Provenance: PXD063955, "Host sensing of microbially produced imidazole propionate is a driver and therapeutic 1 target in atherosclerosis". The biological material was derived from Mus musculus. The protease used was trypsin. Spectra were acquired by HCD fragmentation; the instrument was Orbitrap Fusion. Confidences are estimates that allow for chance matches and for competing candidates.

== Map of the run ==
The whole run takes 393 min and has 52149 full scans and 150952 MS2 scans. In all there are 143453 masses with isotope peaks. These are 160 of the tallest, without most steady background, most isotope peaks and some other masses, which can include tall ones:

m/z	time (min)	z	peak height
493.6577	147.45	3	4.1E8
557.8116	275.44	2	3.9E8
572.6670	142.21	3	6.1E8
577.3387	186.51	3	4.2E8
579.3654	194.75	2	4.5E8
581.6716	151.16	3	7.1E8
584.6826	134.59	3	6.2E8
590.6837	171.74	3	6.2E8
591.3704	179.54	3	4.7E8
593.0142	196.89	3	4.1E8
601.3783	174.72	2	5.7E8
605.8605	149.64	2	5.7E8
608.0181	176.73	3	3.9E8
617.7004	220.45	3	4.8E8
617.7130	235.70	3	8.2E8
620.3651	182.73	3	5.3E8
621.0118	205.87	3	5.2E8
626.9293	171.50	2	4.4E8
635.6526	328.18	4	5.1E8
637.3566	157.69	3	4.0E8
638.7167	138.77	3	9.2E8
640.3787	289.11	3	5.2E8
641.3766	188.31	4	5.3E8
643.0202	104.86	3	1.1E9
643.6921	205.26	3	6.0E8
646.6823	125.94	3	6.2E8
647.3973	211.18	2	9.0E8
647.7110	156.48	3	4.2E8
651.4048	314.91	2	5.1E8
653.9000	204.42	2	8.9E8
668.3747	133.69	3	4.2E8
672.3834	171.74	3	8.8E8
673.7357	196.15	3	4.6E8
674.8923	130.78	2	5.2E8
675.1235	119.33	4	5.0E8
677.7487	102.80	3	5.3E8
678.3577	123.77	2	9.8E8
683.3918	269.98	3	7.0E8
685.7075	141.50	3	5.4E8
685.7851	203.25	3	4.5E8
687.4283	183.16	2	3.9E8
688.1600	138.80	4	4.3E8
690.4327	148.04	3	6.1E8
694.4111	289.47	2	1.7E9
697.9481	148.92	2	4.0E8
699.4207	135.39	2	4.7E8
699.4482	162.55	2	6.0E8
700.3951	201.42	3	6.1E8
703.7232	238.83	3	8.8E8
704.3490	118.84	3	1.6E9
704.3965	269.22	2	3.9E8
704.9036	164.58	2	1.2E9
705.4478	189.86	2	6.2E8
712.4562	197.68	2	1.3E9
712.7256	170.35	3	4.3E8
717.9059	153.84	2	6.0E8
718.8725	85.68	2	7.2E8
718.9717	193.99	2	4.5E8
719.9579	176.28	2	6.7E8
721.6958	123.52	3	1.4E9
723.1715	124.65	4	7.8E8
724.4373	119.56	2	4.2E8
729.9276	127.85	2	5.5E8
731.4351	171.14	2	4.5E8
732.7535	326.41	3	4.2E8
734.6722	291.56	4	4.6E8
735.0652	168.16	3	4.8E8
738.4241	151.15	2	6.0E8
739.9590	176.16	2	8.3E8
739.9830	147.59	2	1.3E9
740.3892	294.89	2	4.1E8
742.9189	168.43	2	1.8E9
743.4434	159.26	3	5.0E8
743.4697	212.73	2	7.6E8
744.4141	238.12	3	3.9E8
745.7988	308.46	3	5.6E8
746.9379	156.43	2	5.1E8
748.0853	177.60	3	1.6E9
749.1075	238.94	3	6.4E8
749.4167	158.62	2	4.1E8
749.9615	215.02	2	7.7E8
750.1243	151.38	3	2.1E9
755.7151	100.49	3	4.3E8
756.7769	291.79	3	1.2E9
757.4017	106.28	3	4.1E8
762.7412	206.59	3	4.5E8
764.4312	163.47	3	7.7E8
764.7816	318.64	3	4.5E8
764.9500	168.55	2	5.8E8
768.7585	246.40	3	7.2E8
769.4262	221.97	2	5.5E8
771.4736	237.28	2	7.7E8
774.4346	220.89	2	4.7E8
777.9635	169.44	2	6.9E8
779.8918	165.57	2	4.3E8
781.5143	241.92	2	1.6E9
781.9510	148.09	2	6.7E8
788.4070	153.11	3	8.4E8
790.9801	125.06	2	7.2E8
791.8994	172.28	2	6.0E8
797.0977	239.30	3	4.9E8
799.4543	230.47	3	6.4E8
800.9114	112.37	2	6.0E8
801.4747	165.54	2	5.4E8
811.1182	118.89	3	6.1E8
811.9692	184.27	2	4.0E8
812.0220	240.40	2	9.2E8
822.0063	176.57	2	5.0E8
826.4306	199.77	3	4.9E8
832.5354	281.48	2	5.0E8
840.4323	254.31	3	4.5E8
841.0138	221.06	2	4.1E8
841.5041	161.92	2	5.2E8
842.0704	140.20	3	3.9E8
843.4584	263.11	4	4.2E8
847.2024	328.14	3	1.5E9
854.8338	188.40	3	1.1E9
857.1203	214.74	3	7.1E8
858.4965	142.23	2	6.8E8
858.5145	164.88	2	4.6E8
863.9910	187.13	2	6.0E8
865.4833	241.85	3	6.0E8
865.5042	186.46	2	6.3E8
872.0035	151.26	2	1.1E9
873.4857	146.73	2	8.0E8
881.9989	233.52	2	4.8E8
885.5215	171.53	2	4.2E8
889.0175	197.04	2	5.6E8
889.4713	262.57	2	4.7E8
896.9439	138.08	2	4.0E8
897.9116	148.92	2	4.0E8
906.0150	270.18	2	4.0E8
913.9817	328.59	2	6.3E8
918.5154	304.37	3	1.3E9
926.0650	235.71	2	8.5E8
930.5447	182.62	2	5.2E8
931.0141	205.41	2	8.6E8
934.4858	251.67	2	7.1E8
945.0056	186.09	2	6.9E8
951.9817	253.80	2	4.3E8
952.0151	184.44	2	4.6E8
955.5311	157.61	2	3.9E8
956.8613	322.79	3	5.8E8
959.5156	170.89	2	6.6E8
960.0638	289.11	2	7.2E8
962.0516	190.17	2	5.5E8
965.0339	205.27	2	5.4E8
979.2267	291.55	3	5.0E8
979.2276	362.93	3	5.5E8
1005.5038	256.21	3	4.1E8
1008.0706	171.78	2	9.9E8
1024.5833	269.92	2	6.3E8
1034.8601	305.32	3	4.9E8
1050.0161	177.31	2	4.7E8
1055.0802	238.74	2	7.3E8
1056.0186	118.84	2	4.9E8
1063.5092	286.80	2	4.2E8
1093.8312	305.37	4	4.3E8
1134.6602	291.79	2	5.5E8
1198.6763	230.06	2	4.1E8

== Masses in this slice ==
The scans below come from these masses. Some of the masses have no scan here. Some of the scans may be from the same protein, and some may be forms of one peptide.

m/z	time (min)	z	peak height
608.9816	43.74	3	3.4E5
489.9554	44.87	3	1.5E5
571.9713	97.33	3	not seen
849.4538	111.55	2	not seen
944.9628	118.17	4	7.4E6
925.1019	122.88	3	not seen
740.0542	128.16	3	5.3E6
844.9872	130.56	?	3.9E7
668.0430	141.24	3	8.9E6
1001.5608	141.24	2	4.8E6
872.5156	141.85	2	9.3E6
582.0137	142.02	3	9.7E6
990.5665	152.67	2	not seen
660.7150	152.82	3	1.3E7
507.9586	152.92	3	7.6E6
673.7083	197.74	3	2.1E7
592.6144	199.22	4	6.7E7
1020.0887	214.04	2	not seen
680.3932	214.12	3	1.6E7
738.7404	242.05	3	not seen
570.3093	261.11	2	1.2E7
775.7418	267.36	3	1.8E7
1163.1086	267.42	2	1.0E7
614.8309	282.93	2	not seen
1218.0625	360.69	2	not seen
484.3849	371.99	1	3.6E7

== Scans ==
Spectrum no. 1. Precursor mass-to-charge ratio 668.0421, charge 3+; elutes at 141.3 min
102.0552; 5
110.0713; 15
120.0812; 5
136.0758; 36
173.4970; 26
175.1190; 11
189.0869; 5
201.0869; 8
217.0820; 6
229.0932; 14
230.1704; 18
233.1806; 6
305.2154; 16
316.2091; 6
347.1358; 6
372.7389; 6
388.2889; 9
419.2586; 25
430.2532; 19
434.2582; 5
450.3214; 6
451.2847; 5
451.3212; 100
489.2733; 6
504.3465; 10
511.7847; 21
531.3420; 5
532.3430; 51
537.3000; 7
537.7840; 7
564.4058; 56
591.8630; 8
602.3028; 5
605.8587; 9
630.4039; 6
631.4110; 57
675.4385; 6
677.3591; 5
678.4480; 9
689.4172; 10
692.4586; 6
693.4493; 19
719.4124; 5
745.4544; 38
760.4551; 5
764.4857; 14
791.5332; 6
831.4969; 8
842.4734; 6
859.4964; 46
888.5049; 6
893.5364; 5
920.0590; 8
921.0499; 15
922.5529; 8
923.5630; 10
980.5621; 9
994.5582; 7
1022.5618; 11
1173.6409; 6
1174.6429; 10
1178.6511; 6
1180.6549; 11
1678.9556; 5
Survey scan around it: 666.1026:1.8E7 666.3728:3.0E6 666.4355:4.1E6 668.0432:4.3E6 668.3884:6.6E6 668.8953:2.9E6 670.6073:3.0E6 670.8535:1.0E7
Likeliest peptide: [TMTpro]-NIVNNYSEAEIK[TMTpro] 99%
Protein: Epsin-2 (Epn2, Q8CHU3)
Identified fragments:
- y1, 451.3212
- y2, 564.4058
- y3, 693.4493
- y4, 764.4857
- y5, 893.5364
- y6, 980.5621
- b1, 419.2586
- b2, 532.3430
- b3, 631.4110
- b4, 745.4544
- b5, 859.4964
- b6, 1022.5618
- y3-H2O, 675.4385
- y9-H2O 2+, 677.3591
- b5-NH3, 842.4734
- a2, 504.3465
- internal SE-CO, 189.0869
- internal EA, 201.0869
- internal SE, 217.0820
- internal NN, 229.0932
- immonium E, 102.0552
- immonium Y, 136.0758
- tag ion, 305.2154

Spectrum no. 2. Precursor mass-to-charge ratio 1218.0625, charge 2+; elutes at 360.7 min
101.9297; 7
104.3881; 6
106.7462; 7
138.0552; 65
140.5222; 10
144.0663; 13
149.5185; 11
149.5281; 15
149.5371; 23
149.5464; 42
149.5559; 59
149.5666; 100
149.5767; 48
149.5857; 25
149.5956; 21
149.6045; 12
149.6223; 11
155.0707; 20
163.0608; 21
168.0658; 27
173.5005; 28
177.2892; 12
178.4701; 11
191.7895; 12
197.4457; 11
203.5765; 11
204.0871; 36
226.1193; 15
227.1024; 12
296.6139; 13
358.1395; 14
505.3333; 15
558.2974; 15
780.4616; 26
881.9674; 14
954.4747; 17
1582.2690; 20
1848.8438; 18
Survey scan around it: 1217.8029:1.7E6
Likeliest peptide: no confident match

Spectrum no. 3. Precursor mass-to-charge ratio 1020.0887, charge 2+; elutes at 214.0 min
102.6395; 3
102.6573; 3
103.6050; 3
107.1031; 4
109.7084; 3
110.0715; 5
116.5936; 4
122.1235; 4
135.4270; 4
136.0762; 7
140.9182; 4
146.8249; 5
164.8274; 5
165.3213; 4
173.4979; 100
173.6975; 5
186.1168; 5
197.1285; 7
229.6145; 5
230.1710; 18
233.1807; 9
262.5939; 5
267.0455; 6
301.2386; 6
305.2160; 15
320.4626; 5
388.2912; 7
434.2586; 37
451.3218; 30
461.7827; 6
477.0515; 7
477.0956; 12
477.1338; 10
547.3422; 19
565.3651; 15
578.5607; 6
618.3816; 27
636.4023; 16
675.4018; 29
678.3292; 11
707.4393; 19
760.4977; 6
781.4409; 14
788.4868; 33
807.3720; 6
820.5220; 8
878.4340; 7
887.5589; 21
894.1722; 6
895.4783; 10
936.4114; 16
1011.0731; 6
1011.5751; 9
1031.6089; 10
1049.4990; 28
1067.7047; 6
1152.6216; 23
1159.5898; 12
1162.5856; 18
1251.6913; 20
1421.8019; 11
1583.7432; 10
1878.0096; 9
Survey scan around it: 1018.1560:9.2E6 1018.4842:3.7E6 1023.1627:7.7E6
Likeliest peptide: [TMTpro]-ELAGIVGSLNSENK[TMTpro] 99%
Protein: THUMP domain-containing protein 1 (Thumpd1, Q99J36)
Identified fragments:
- y1, 451.3218
- y2, 565.3651
- y4, 781.4409
- y5, 895.4783
- y8, 1152.6216
- y9, 1251.6913
- y11, 1421.8019
- b1, 434.2586
- b2, 547.3422
- b3, 618.3816
- b4, 675.4018
- b5, 788.4868
- b6, 887.5589
- b8, 1031.6089
- precursor-NH3 2+, 1011.5751
- tag ion, 305.2160

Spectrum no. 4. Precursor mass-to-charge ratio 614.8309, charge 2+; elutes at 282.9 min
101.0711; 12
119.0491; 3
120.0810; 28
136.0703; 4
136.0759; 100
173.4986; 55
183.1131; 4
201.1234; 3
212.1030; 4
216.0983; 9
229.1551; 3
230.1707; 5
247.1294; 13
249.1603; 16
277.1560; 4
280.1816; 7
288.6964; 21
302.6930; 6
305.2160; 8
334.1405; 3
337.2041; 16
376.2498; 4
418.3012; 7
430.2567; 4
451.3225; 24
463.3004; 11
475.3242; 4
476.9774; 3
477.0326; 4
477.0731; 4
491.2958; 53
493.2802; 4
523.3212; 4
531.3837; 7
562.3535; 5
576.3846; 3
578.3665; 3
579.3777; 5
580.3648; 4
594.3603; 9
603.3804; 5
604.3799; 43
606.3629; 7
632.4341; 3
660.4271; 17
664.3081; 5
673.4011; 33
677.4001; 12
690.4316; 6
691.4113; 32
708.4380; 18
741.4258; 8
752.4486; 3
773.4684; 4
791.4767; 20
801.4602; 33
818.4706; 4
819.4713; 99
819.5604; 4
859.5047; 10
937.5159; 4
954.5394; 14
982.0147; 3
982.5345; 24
Likeliest peptide: [TMTpro]-WLSQYID 95%
Protein: small monomeric GTPase (Sar1a, Q99JZ4)
Identified fragments:
- y2, 247.1294
- b1, 491.2958
- b2, 604.3799
- b3, 691.4113
- b4, 819.4713
- b5, 982.5345
- b3-H2O, 673.4011
- b4-H2O, 801.4602
- a1, 463.3004
- a2, 576.3846
- a4, 791.4767
- a5, 954.5394
- internal LS-H2O, 183.1131
- internal LS, 201.1234
- internal SQ, 216.0983
- internal YI-CO, 249.1603
- internal YI, 277.1560
- immonium Q, 101.0711
- immonium Y, 136.0759
- tag ion, 305.2160

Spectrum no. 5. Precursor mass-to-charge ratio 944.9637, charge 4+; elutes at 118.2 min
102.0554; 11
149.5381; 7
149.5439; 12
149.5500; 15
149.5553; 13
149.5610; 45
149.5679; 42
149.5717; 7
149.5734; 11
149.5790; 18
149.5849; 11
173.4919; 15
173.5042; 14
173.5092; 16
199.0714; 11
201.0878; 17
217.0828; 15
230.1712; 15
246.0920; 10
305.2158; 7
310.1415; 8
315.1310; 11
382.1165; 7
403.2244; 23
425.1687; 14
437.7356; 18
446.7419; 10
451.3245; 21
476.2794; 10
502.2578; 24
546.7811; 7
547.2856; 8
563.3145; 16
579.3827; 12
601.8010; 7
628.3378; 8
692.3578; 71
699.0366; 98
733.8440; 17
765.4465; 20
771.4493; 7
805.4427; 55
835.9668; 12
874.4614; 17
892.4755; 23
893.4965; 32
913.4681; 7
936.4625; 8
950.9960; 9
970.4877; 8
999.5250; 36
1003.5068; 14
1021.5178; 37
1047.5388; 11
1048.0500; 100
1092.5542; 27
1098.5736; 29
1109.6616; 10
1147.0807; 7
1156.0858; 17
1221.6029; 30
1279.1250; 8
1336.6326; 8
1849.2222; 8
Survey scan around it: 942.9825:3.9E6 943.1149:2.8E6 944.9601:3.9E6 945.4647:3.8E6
Likeliest peptide: [TMTpro]-GNSELSEAENMDTPPDDESK[TMTpro]EGAGEQK[TMTpro] 99%
Protein: Interleukin enhancer-binding factor 3 (Ilf3, Q9Z1X4)
Identified fragments:
- y1, 451.3245
- y2, 579.3827
- y4, 765.4465
- y9 2+, 771.4493
- y10 2+, 835.9668
- y12 2+, 950.9960
- y13 2+, 999.5250
- y14 2+, 1048.0500
- y14 3+, 699.0366
- y15 2+, 1098.5736
- y16 2+, 1156.0858
- b2, 476.2794
- b3, 563.3145
- b4, 692.3578
- b5, 805.4427
- b6, 892.4755
- b7, 1021.5178
- b8, 1092.5542
- b9, 1221.6029
- y16-H2O 2+, 1147.0807
- b6-H2O, 874.4614
- b7-H2O, 1003.5068
- internal SE-H2O, 199.0714
- internal EA, 201.0878
- internal SE, 217.0828
- internal NM, 246.0920
- internal PPD, 310.1415
- internal AEN, 315.1310
- internal PPDD, 425.1687
- immonium E, 102.0554
- tag ion, 305.2158

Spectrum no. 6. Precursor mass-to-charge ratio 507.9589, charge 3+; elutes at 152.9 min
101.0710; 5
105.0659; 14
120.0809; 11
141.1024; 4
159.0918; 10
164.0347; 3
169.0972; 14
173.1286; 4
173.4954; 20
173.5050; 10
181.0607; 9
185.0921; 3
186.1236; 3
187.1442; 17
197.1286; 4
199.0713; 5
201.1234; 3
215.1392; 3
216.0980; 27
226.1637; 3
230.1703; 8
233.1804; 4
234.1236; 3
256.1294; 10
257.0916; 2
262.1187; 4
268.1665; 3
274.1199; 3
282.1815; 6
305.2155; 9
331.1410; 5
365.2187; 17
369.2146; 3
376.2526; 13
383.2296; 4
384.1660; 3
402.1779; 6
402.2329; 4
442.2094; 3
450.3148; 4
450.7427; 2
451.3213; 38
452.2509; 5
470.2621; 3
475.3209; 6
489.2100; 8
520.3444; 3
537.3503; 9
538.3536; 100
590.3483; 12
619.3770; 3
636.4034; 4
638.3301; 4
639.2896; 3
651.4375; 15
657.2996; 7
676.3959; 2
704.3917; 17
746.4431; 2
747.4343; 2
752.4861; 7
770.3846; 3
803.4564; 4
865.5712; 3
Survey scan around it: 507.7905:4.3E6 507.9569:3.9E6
Likeliest peptide: SQWSPALTISK[TMTpro] 99%
Protein: Ubiquitin-conjugating enzyme E2 D2 (Ube2d2, P62838) (or a close relative)
Identified fragments:
- y1, 451.3213
- y1 2+, 226.1637
- y2, 538.3536
- y3, 651.4375
- y4, 752.4861
- y5, 865.5712
- b2, 216.0980
- b3, 402.1779
- b4, 489.2100
- b6, 657.2996
- b7, 770.3846
- y2-H2O, 520.3444
- b2-NH3, 199.0713
- b3-H2O, 384.1660
- b6-H2O, 639.2896
- internal PA-CO, 141.1024
- internal PA, 169.0972
- internal IS-CO, 173.1286
- internal SP, 185.0921
- internal LT-CO, 187.1442
- internal LT-H2O, 197.1286
- internal IS, 201.1234
- internal LT, 215.1392
- internal SPA, 256.1294
- internal WS, 274.1199
- internal PAL, 282.1815
- internal SPAL, 369.2146
- internal PALT, 383.2296
- internal WSPA, 442.2094
- immonium Q, 101.0710
- immonium W, 159.0918
- tag ion, 305.2155

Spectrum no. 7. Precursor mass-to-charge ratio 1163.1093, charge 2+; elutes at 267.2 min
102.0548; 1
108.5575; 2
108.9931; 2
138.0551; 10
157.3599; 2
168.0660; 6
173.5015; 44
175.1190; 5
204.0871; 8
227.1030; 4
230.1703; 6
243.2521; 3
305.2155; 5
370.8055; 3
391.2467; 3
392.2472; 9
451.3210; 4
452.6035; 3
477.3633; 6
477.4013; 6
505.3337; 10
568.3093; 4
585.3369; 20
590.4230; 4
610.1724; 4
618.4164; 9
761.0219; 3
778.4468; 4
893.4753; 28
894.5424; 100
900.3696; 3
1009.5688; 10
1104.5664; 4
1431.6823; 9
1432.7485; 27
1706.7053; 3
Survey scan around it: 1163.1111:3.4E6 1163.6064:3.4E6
Likeliest peptide: [TMTpro]-SLLC[Carbamidomethyl]DPNPDDPLVPEIAR 99%
Protein: Ubiquitin-conjugating enzyme E2 D2 (Ube2d2, P62838) (or a close relative)
Identified fragments:
- y1, 175.1190
- y5, 585.3369
- y8, 894.5424
- y9, 1009.5688
- y13, 1432.7485
- b1, 392.2472
- b2, 505.3337
- b3, 618.4164
- b4, 778.4468
- b5, 893.4753
- b7, 1104.5664
- b10, 1431.6823
- y5-NH3, 568.3093
- a3, 590.4230
- internal PE, 227.1030
- immonium E, 102.0548
- tag ion, 305.2155

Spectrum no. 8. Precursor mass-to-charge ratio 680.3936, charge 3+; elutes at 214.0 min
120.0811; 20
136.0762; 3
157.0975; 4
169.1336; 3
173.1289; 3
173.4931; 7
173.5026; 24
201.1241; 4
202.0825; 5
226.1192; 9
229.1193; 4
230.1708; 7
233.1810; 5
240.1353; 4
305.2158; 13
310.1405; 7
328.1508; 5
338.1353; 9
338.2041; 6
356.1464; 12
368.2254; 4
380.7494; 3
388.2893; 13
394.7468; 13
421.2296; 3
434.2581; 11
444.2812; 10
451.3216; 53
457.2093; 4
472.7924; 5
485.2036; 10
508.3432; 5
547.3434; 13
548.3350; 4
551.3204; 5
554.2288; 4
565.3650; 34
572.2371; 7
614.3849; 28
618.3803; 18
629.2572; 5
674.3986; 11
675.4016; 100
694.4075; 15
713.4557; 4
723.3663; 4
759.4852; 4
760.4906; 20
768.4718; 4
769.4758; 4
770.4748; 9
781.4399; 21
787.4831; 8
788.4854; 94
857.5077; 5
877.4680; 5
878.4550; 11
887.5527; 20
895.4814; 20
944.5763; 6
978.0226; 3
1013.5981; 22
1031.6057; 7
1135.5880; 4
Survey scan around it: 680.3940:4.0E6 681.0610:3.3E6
Same neutral mass as scan 3, in a different charge state and at about the same time. The peaks in common include scan 3's b4, b5, b6, b8, y1, y2, y4 and y5.
Likeliest peptide: [TMTpro]-ELAGIVGSLNSENK[TMTpro] 99%
Protein: THUMP domain-containing protein 1 (Thumpd1, Q99J36)
Identified fragments:
- y1, 451.3216
- y2, 565.3650
- y3, 694.4075
- y4, 781.4399
- y5, 895.4814
- b1, 434.2581
- b2, 547.3434
- b3, 618.3803
- b4, 675.4016
- b5, 788.4854
- b6, 887.5527
- b7, 944.5763
- b8, 1031.6057
- y2-NH3, 548.3350
- y5-H2O, 877.4680
- y5-NH3, 878.4550
- y8-NH3, 1135.5880
- b5-H2O, 770.4748
- b8-H2O, 1013.5981
- a5, 760.4906
- internal VG, 157.0975
- internal SL-CO, 173.1289
- internal SL, 201.1241
- internal NS, 202.0825
- tag ion, 305.2158

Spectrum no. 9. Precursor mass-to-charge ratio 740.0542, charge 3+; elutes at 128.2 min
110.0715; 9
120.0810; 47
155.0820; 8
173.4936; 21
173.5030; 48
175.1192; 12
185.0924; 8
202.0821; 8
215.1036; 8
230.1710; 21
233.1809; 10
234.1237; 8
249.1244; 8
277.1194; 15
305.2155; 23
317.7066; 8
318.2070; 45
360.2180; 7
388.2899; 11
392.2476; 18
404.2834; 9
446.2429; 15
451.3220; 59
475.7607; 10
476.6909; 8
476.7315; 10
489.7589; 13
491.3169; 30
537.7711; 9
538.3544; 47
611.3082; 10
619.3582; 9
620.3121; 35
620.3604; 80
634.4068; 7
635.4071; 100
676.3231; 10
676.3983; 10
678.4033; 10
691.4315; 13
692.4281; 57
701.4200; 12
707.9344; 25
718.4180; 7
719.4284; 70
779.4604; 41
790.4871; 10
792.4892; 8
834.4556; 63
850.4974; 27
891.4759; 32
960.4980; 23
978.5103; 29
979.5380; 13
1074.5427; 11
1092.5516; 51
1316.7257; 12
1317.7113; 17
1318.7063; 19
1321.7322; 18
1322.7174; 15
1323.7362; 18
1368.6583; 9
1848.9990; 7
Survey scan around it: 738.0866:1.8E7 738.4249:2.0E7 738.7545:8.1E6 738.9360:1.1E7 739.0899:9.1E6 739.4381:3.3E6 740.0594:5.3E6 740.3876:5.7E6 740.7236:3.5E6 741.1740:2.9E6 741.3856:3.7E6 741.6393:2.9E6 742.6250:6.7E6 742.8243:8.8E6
Likeliest peptide: [TMTpro]-SVEVDGSNFEASGPSK[TMTpro] 99%
Protein: Interleukin enhancer-binding factor 3 (Ilf3, Q9Z1X4)
Identified fragments:
- y1, 451.3220
- y2, 538.3544
- y3, 635.4071
- y3 2+, 318.2070
- y4, 692.4281
- y5, 779.4604
- y6, 850.4974
- y7, 979.5380
- b1, 392.2476
- b2, 491.3169
- b3, 620.3604
- b4, 719.4284
- b5, 834.4556
- b6, 891.4759
- b7, 978.5103
- b8, 1092.5516
- b10, 1368.6583
- b4-H2O, 701.4200
- b7-H2O, 960.4980
- b8-H2O, 1074.5427
- a4, 691.4315
- internal GP, 155.0820
- internal PS, 185.0924
- internal SN, 202.0821
- internal VD, 215.1036
- internal FE-CO, 249.1244
- internal FE, 277.1194
- immonium F, 120.0810
- tag ion, 305.2155

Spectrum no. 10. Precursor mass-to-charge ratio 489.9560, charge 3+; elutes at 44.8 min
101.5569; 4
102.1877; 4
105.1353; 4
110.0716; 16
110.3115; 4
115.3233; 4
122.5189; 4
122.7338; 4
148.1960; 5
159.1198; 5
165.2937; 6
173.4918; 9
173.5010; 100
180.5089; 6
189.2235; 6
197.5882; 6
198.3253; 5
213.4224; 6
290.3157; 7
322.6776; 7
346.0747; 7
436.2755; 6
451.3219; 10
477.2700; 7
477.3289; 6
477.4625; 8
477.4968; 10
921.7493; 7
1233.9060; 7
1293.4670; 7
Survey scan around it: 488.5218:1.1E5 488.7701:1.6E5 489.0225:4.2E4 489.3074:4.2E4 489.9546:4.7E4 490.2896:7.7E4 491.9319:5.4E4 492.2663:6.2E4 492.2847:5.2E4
Likeliest peptide: unknown

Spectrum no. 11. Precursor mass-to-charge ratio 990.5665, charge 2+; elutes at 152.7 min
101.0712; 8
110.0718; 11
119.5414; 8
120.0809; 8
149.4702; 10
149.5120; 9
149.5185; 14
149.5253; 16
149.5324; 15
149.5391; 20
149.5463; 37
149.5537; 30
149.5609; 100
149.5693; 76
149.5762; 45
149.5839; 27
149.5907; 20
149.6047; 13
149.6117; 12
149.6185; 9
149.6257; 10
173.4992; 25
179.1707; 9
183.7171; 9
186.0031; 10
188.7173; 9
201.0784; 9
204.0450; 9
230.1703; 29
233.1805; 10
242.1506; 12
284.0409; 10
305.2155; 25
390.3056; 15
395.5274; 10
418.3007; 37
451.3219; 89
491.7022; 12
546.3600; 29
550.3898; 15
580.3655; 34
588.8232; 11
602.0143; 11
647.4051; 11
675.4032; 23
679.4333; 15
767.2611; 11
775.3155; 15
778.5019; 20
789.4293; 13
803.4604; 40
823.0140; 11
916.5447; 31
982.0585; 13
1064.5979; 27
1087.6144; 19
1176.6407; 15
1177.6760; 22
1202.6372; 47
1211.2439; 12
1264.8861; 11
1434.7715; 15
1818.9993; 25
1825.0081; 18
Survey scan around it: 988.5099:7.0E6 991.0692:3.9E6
Likeliest peptide: [TMTpro]-LQEQLGNDVVEK[TMTpro] 99%
Protein: Phosphomannomutase 2 (Pmm2, Q9Z2M7)
Identified fragments:
- y1, 451.3219
- y2, 580.3655
- y3, 679.4333
- y4, 778.5019
- y7, 1064.5979
- y8, 1177.6760
- y10, 1434.7715
- b1, 418.3007
- b2, 546.3600
- b3, 675.4032
- b4, 803.4604
- b5, 916.5447
- b7, 1087.6144
- b8, 1202.6372
- a1, 390.3056
- a3, 647.4051
- precursor-NH3 2+, 982.0585
- immonium Q, 101.0712
- tag ion, 305.2155

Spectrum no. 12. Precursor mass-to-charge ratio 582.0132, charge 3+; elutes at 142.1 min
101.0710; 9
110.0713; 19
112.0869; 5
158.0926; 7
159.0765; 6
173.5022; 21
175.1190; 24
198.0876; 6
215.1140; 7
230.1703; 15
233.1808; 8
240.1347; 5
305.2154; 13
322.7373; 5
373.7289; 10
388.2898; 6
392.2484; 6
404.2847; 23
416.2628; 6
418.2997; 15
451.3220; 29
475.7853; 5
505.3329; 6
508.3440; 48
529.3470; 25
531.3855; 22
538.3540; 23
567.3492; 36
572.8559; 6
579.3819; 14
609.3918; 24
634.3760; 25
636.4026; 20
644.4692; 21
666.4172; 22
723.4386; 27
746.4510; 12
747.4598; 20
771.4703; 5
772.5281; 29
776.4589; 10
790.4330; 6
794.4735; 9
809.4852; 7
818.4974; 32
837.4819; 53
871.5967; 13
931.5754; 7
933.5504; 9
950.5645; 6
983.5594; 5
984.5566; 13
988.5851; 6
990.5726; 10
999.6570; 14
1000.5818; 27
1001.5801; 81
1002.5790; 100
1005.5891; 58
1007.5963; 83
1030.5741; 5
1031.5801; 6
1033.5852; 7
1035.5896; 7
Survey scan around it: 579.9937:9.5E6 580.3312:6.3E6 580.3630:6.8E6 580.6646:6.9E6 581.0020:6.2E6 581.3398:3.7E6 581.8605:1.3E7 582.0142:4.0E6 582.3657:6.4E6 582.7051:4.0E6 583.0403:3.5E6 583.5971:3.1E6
Likeliest peptide: [TMTpro]-VYVGNLGTGAGK[TMTpro] 99%
Protein: Serine/arginine-rich splicing factor 7 (Srsf7, Q8BL97)
Identified fragments:
- y1, 451.3220
- y2, 508.3440
- y3, 579.3819
- y4, 636.4026
- y6, 794.4735
- b1, 404.2847
- b2, 567.3492
- b3, 666.4172
- b4, 723.4386
- b5, 837.4819
- b6, 950.5645
- b7, 1007.5963
- y6-H2O, 776.4589
- a5, 809.4852
- tag ion, 305.2154

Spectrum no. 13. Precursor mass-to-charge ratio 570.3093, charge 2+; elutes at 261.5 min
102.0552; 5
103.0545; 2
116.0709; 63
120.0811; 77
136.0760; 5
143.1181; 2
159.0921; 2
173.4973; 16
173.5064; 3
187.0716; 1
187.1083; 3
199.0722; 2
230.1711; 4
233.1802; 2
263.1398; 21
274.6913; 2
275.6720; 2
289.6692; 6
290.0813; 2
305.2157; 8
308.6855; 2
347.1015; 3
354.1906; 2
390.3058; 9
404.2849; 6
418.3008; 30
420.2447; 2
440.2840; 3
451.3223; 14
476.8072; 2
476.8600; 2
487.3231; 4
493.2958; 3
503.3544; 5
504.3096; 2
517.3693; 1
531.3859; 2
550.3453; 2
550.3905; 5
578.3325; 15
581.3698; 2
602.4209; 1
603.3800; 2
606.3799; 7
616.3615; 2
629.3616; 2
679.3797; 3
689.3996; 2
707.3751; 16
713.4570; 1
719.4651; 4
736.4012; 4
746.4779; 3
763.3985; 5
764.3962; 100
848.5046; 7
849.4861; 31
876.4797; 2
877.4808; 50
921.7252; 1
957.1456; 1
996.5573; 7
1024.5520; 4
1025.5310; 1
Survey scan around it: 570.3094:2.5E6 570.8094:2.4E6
Likeliest peptide: [TMTpro]-IC[Carbamidomethyl]EGLFP 99%
Protein: Phosphomannomutase 2 (Pmm2, Q9Z2M7)
Identified fragments:
- y1, 116.0709
- y2, 263.1398
- b1, 418.3008
- b2, 578.3325
- b3, 707.3751
- b4, 764.3962
- b5, 877.4808
- b6, 1024.5520
- a1, 390.3058
- a3, 679.3797
- a4, 736.4012
- a5, 849.4861
- a6, 996.5573
- internal EG, 187.0716
- internal C[Carbamidomethyl]E, 290.0813
- internal C[Carbamidomethyl]EG, 347.1015
- immonium E, 102.0552
- immonium F, 120.0811
- tag ion, 305.2157

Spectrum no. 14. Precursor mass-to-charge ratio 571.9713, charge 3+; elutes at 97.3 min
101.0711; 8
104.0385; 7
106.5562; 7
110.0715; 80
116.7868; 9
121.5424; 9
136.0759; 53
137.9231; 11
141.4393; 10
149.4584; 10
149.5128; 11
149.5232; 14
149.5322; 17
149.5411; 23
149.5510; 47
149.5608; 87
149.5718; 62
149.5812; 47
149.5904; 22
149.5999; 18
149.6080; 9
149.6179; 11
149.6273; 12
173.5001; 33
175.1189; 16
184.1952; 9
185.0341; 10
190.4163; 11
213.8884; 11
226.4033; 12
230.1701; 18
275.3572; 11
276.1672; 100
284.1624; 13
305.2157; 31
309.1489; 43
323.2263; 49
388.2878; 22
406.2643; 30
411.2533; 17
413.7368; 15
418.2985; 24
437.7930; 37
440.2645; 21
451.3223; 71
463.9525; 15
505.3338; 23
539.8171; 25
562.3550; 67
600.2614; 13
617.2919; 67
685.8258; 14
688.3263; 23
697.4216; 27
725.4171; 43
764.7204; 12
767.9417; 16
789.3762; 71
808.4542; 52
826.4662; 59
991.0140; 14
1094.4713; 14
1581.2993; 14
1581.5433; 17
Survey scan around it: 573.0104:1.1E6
Likeliest peptide: [TMTpro]-TVGYTVTAPEDTR 99%
Protein: Phosphomannomutase 2 (Pmm2, Q9Z2M7)
Identified fragments:
- y1, 175.1189
- y2, 276.1672
- y5, 617.2919
- y5 2+, 309.1489
- y6, 688.3263
- y7, 789.3762
- b1, 406.2643
- b2, 505.3338
- b3, 562.3550
- b4, 725.4171
- b5, 826.4662
- y5-NH3, 600.2614
- b5-H2O, 808.4542
- a4, 697.4216
- immonium Y, 136.0759
- tag ion, 305.2157

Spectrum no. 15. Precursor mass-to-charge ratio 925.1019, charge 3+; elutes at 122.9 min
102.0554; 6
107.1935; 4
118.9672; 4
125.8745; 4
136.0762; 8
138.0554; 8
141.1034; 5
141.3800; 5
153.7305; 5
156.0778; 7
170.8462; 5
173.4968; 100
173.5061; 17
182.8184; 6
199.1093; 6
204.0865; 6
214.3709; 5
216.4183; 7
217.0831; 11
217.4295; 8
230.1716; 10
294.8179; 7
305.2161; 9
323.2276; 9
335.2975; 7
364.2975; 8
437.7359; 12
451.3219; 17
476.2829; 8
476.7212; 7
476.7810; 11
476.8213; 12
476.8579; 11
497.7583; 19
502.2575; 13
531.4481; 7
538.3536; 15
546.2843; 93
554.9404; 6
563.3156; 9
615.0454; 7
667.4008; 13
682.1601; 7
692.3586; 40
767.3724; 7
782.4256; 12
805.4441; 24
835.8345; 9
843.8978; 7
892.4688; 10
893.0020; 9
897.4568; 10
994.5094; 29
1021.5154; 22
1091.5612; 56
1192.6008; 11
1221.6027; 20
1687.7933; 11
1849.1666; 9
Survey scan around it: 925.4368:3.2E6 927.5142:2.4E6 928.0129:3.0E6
Against scan 5, the neutral mass is about 1003.54 Da lighter. Shared peaks include scan 5's b2, b3, b4, b5, b6, b7, b9 and y1. Shifted by that mass, divided by the ion's charge: that scan's y13 2+ to 497.7583 (y6 2+ here), y14 2+ to 546.2843 (y7 2+ here).
Likeliest peptide: [TMTpro]-GNSELSEAENMDTPPDDESK[TMTpro] 99%
Protein: Interleukin enhancer-binding factor 3 (Ilf3, Q9Z1X4)
Identified fragments:
- y1, 451.3219
- y2, 538.3536
- y3, 667.4008
- y4, 782.4256
- y5, 897.4568
- y6, 994.5094
- y6 2+, 497.7583
- y7, 1091.5612
- y7 2+, 546.2843
- y8, 1192.6008
- b2, 476.2829
- b3, 563.3156
- b4, 692.3586
- b5, 805.4441
- b6, 892.4688
- b7, 1021.5154
- b9, 1221.6027
- internal TP, 199.1093
- internal SE, 217.0831
- immonium E, 102.0554
- tag ion, 305.2161

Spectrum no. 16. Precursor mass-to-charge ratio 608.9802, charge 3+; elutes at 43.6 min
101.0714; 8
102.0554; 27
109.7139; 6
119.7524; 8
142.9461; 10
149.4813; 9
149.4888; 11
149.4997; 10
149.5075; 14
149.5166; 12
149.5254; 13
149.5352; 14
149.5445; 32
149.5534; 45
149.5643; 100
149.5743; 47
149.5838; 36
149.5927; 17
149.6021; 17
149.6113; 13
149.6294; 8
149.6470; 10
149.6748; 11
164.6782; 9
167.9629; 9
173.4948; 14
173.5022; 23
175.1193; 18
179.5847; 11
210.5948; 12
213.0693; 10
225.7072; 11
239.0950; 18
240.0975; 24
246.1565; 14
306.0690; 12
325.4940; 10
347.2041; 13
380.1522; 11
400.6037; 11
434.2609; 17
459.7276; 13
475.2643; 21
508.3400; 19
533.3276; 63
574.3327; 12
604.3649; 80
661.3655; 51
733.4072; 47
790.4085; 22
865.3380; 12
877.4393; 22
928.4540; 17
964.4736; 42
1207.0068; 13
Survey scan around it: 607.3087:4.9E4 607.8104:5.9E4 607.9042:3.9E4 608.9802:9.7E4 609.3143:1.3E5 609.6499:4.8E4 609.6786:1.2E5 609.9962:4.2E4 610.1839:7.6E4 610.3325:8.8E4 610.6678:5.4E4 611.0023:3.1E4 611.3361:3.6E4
Likeliest peptide: [TMTpro]-EVAEQSSESVQTAR 99%
Protein: Epsin-2 (Epn2, Q8CHU3)
Identified fragments:
- y1, 175.1193
- y2, 246.1565
- y3, 347.2041
- y4, 475.2643
- y5, 574.3327
- y6, 661.3655
- y7, 790.4085
- y8, 877.4393
- y9, 964.4736
- b1, 434.2609
- b2, 533.3276
- b3, 604.3649
- b4, 733.4072
- immonium Q, 101.0714
- immonium E, 102.0554

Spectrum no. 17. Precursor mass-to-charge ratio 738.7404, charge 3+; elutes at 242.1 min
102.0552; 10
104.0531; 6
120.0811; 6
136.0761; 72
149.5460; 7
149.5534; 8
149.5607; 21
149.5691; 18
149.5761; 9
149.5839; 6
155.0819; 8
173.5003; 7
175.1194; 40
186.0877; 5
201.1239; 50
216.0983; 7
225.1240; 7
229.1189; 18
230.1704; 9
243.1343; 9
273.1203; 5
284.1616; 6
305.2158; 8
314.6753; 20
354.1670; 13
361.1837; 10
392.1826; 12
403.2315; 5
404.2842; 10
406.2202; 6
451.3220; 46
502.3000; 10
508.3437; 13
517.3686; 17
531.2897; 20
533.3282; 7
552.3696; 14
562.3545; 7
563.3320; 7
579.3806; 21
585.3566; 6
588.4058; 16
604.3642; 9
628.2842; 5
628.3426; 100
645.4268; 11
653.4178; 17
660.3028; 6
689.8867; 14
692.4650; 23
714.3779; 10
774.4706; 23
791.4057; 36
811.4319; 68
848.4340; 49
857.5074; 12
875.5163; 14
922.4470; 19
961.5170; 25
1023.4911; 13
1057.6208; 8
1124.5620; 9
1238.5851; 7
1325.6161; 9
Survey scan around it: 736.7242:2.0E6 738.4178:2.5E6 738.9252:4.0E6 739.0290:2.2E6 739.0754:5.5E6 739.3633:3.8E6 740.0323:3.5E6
Likeliest peptide: [TMTpro]-VLAGETLSVNDPPDVLDR 99%
Protein: Interleukin enhancer-binding factor 3 (Ilf3, Q9Z1X4)
Identified fragments:
- y1, 175.1194
- y3, 403.2315
- y4, 502.3000
- y6, 714.3779
- y7, 811.4319
- y7 2+, 406.2202
- b1, 404.2842
- b2, 517.3686
- b3, 588.4058
- b4, 645.4268
- b5, 774.4706
- b6, 875.5163
- y2-NH3, 273.1203
- b6-H2O, 857.5074
- b8-H2O, 1057.6208
- immonium E, 102.0552
- tag ion, 305.2158
Looks chimeric with: [TMTpro]-DLAEDLYDGQVLQK[TMTpro]/3 at m/z 739.08, with y1 451.3220, b2 533.3282, y2 579.3806, b3 604.3642, y3 692.4650, b5 848.4340, b6 961.5170

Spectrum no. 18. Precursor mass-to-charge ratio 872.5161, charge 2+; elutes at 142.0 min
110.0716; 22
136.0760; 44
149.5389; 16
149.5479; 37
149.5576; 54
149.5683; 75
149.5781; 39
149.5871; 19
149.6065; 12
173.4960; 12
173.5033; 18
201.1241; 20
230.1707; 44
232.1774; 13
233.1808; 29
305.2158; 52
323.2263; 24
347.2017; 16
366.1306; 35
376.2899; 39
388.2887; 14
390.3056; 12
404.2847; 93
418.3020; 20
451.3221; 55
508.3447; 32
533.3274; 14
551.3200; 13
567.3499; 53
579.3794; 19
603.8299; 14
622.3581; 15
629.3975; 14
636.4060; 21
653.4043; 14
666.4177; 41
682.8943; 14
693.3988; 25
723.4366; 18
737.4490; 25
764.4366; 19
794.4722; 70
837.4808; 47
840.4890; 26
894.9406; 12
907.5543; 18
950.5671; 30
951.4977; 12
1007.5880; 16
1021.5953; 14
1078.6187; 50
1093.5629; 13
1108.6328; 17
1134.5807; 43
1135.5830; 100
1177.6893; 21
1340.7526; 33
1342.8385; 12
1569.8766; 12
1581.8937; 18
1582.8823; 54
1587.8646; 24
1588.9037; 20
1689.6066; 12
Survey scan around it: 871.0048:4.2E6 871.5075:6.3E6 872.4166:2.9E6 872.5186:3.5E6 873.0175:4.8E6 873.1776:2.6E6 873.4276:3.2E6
The same neutral mass as scan 12, in a different charge state and at about the same time. Recurring here: that scan's b5, b6, b7, y1, y2, y3, y4 and y6.
Likeliest peptide: [TMTpro]-VYVGNLGTGAGK[TMTpro] 99%
Protein: Serine/arginine-rich splicing factor 7 (Srsf7, Q8BL97)
Identified fragments:
- y1, 451.3221
- y2, 508.3447
- y3, 579.3794
- y4, 636.4060
- y5, 737.4490
- y6, 794.4722
- y7, 907.5543
- y8, 1021.5953
- y9, 1078.6187
- y10, 1177.6893
- y11, 1340.7526
- b1, 404.2847
- b2, 567.3499
- b3, 666.4177
- b4, 723.4366
- b5, 837.4808
- b6, 950.5671
- b7, 1007.5880
- b8, 1108.6328
- a1, 376.2899
- immonium Y, 136.0760
- tag ion, 305.2158

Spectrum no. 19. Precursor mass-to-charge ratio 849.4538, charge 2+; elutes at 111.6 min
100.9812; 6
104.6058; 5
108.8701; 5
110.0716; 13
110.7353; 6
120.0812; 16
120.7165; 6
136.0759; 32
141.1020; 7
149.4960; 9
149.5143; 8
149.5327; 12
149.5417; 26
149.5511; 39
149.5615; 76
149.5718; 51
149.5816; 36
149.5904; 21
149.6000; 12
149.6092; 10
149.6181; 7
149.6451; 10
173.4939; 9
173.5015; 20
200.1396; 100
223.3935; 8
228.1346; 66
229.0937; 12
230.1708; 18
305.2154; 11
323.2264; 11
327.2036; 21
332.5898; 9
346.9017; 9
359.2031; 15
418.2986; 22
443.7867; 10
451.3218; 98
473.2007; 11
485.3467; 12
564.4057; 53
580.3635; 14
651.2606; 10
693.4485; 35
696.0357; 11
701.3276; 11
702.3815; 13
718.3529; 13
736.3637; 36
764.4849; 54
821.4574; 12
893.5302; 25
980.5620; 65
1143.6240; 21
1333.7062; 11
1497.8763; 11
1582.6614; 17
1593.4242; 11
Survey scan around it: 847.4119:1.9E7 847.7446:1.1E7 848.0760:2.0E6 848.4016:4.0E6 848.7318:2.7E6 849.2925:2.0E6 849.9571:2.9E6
Relative to scan 1, this peptide measures about 304.21 Da lighter. Shared peaks include that scan's y1, y2, y3, y4, y5 and y6. Shifted by that mass: that scan's b2 to 228.1346, b3 to 327.2036, b6 to 718.3529.
Likeliest peptide: NIVNNYSEAEIK[TMTpro] 99%
Protein: Epsin-2 (Epn2, Q8CHU3)
Identified fragments:
- y1, 451.3218
- y2, 564.4057
- y3, 693.4485
- y4, 764.4849
- y5, 893.5302
- y6, 980.5620
- y7, 1143.6240
- b2, 228.1346
- b3, 327.2036
- b6, 718.3529
- b6-NH3, 701.3276
- a2, 200.1396
- internal NN, 229.0937
- immonium Y, 136.0759
- tag ion, 305.2154

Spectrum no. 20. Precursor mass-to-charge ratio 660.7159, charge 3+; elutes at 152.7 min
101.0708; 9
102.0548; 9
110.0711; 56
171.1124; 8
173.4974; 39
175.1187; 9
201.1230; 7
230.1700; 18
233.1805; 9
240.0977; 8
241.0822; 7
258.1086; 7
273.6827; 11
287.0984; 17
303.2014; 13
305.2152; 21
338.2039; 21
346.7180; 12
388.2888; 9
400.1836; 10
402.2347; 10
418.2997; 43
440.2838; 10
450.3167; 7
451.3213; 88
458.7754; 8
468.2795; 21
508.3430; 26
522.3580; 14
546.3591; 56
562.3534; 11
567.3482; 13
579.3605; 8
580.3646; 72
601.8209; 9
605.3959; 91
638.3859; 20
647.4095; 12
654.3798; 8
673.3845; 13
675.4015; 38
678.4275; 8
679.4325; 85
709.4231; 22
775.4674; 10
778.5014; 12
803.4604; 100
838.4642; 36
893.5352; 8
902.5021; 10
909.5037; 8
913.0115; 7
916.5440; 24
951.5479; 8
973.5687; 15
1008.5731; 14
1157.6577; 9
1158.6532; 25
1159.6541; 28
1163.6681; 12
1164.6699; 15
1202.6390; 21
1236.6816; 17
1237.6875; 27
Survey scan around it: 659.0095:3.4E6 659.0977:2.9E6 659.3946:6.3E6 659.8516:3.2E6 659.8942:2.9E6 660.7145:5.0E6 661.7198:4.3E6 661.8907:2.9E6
Same neutral mass as scan 11, at another charge and at about the same time. The peaks in common include that scan's b3, b4, b5, b8, y1, y2, y3 and y4.
Likeliest peptide: [TMTpro]-LQEQLGNDVVEK[TMTpro] 99%
Protein: Phosphomannomutase 2 (Pmm2, Q9Z2M7)
Identified fragments:
- y1, 451.3213
- y2, 580.3646
- y3, 679.4325
- y4, 778.5014
- y5, 893.5352
- b1, 418.2997
- b2, 546.3591
- b3, 675.4015
- b4, 803.4604
- b5, 916.5440
- b6, 973.5687
- b8, 1202.6390
- y2-H2O, 562.3534
- a3, 647.4095
- a4, 775.4674
- internal LG, 171.1124
- internal QE-H2O, 240.0977
- internal QE, 258.1086
- internal GND, 287.0984
- internal LGND, 400.1836
- immonium Q, 101.0708
- immonium E, 102.0548
- tag ion, 305.2152
Looks chimeric with: [TMTpro]-YVAAELGLDHPGK[TMTpro]/3 at m/z 660.05, with y2 508.3430, b2 567.3482, y3 605.3959, b3 638.3859, b4 709.4231, b5 838.4642, b6 951.5479, b7 1008.5731, b9 1236.6816

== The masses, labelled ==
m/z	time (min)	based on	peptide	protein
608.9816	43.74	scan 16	[TMTpro]-EVAEQSSESVQTAR	Epn2
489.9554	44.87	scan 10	no label	-
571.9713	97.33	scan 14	[TMTpro]-TVGYTVTAPEDTR	Pmm2
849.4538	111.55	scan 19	NIVNNYSEAEIK[TMTpro]	Epn2
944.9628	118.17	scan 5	[TMTpro]-GNSELSEAENMDTPPDDESK[TMTpro]EGAGEQK[TMTpro]	Ilf3
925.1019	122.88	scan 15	[TMTpro]-GNSELSEAENMDTPPDDESK[TMTpro]	Ilf3
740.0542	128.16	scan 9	[TMTpro]-SVEVDGSNFEASGPSK[TMTpro]	Ilf3
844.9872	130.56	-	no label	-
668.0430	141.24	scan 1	[TMTpro]-NIVNNYSEAEIK[TMTpro]	Epn2
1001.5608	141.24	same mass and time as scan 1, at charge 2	[TMTpro]-NIVNNYSEAEIK[TMTpro]	Epn2
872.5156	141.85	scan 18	[TMTpro]-VYVGNLGTGAGK[TMTpro]	Srsf7
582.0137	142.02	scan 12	[TMTpro]-VYVGNLGTGAGK[TMTpro]	Srsf7
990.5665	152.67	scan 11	[TMTpro]-LQEQLGNDVVEK[TMTpro]	Pmm2
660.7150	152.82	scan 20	[TMTpro]-LQEQLGNDVVEK[TMTpro]	Pmm2
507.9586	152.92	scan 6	SQWSPALTISK[TMTpro]	Ube2d2 (or a close relative)
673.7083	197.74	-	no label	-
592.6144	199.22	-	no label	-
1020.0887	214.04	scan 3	[TMTpro]-ELAGIVGSLNSENK[TMTpro]	Thumpd1
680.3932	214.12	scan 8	[TMTpro]-ELAGIVGSLNSENK[TMTpro]	Thumpd1
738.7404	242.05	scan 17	[TMTpro]-VLAGETLSVNDPPDVLDR	Ilf3
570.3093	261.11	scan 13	[TMTpro]-IC[Carbamidomethyl]EGLFP	Pmm2
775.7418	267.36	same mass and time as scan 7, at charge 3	[TMTpro]-SLLC[Carbamidomethyl]DPNPDDPLVPEIAR	Ube2d2 (or a close relative)
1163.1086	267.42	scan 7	[TMTpro]-SLLC[Carbamidomethyl]DPNPDDPLVPEIAR	Ube2d2 (or a close relative)
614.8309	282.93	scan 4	[TMTpro]-WLSQYID	Sar1a
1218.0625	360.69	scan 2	no label	-
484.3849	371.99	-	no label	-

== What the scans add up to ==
- Scans 1, 16 and 19: 2 peptides of Epsin-2 (Epn2, Q8CHU3). These scans cover residues 12-23 and 232-245 of its 595 residues.
- Scans 5, 9, 15 and 17: 4 peptides of Interleukin enhancer-binding factor 3 (Ilf3, Q9Z1X4). These scans cover residues 55-81, 183-200 and 435-450 of its 898 residues.
- Scans 6 and 7: 2 peptides of Ubiquitin-conjugating enzyme E2 D2 (Ube2d2, P62838). These scans cover residues 91-101 and 108-125 of its 147 residues. Each could also come from a close relative.
- Scans 11, 13, 14 and 20: 3 peptides of Phosphomannomutase 2 (Pmm2, Q9Z2M7). These scans cover residues 48-59, 222-234 and 236-242 of its 242 residues.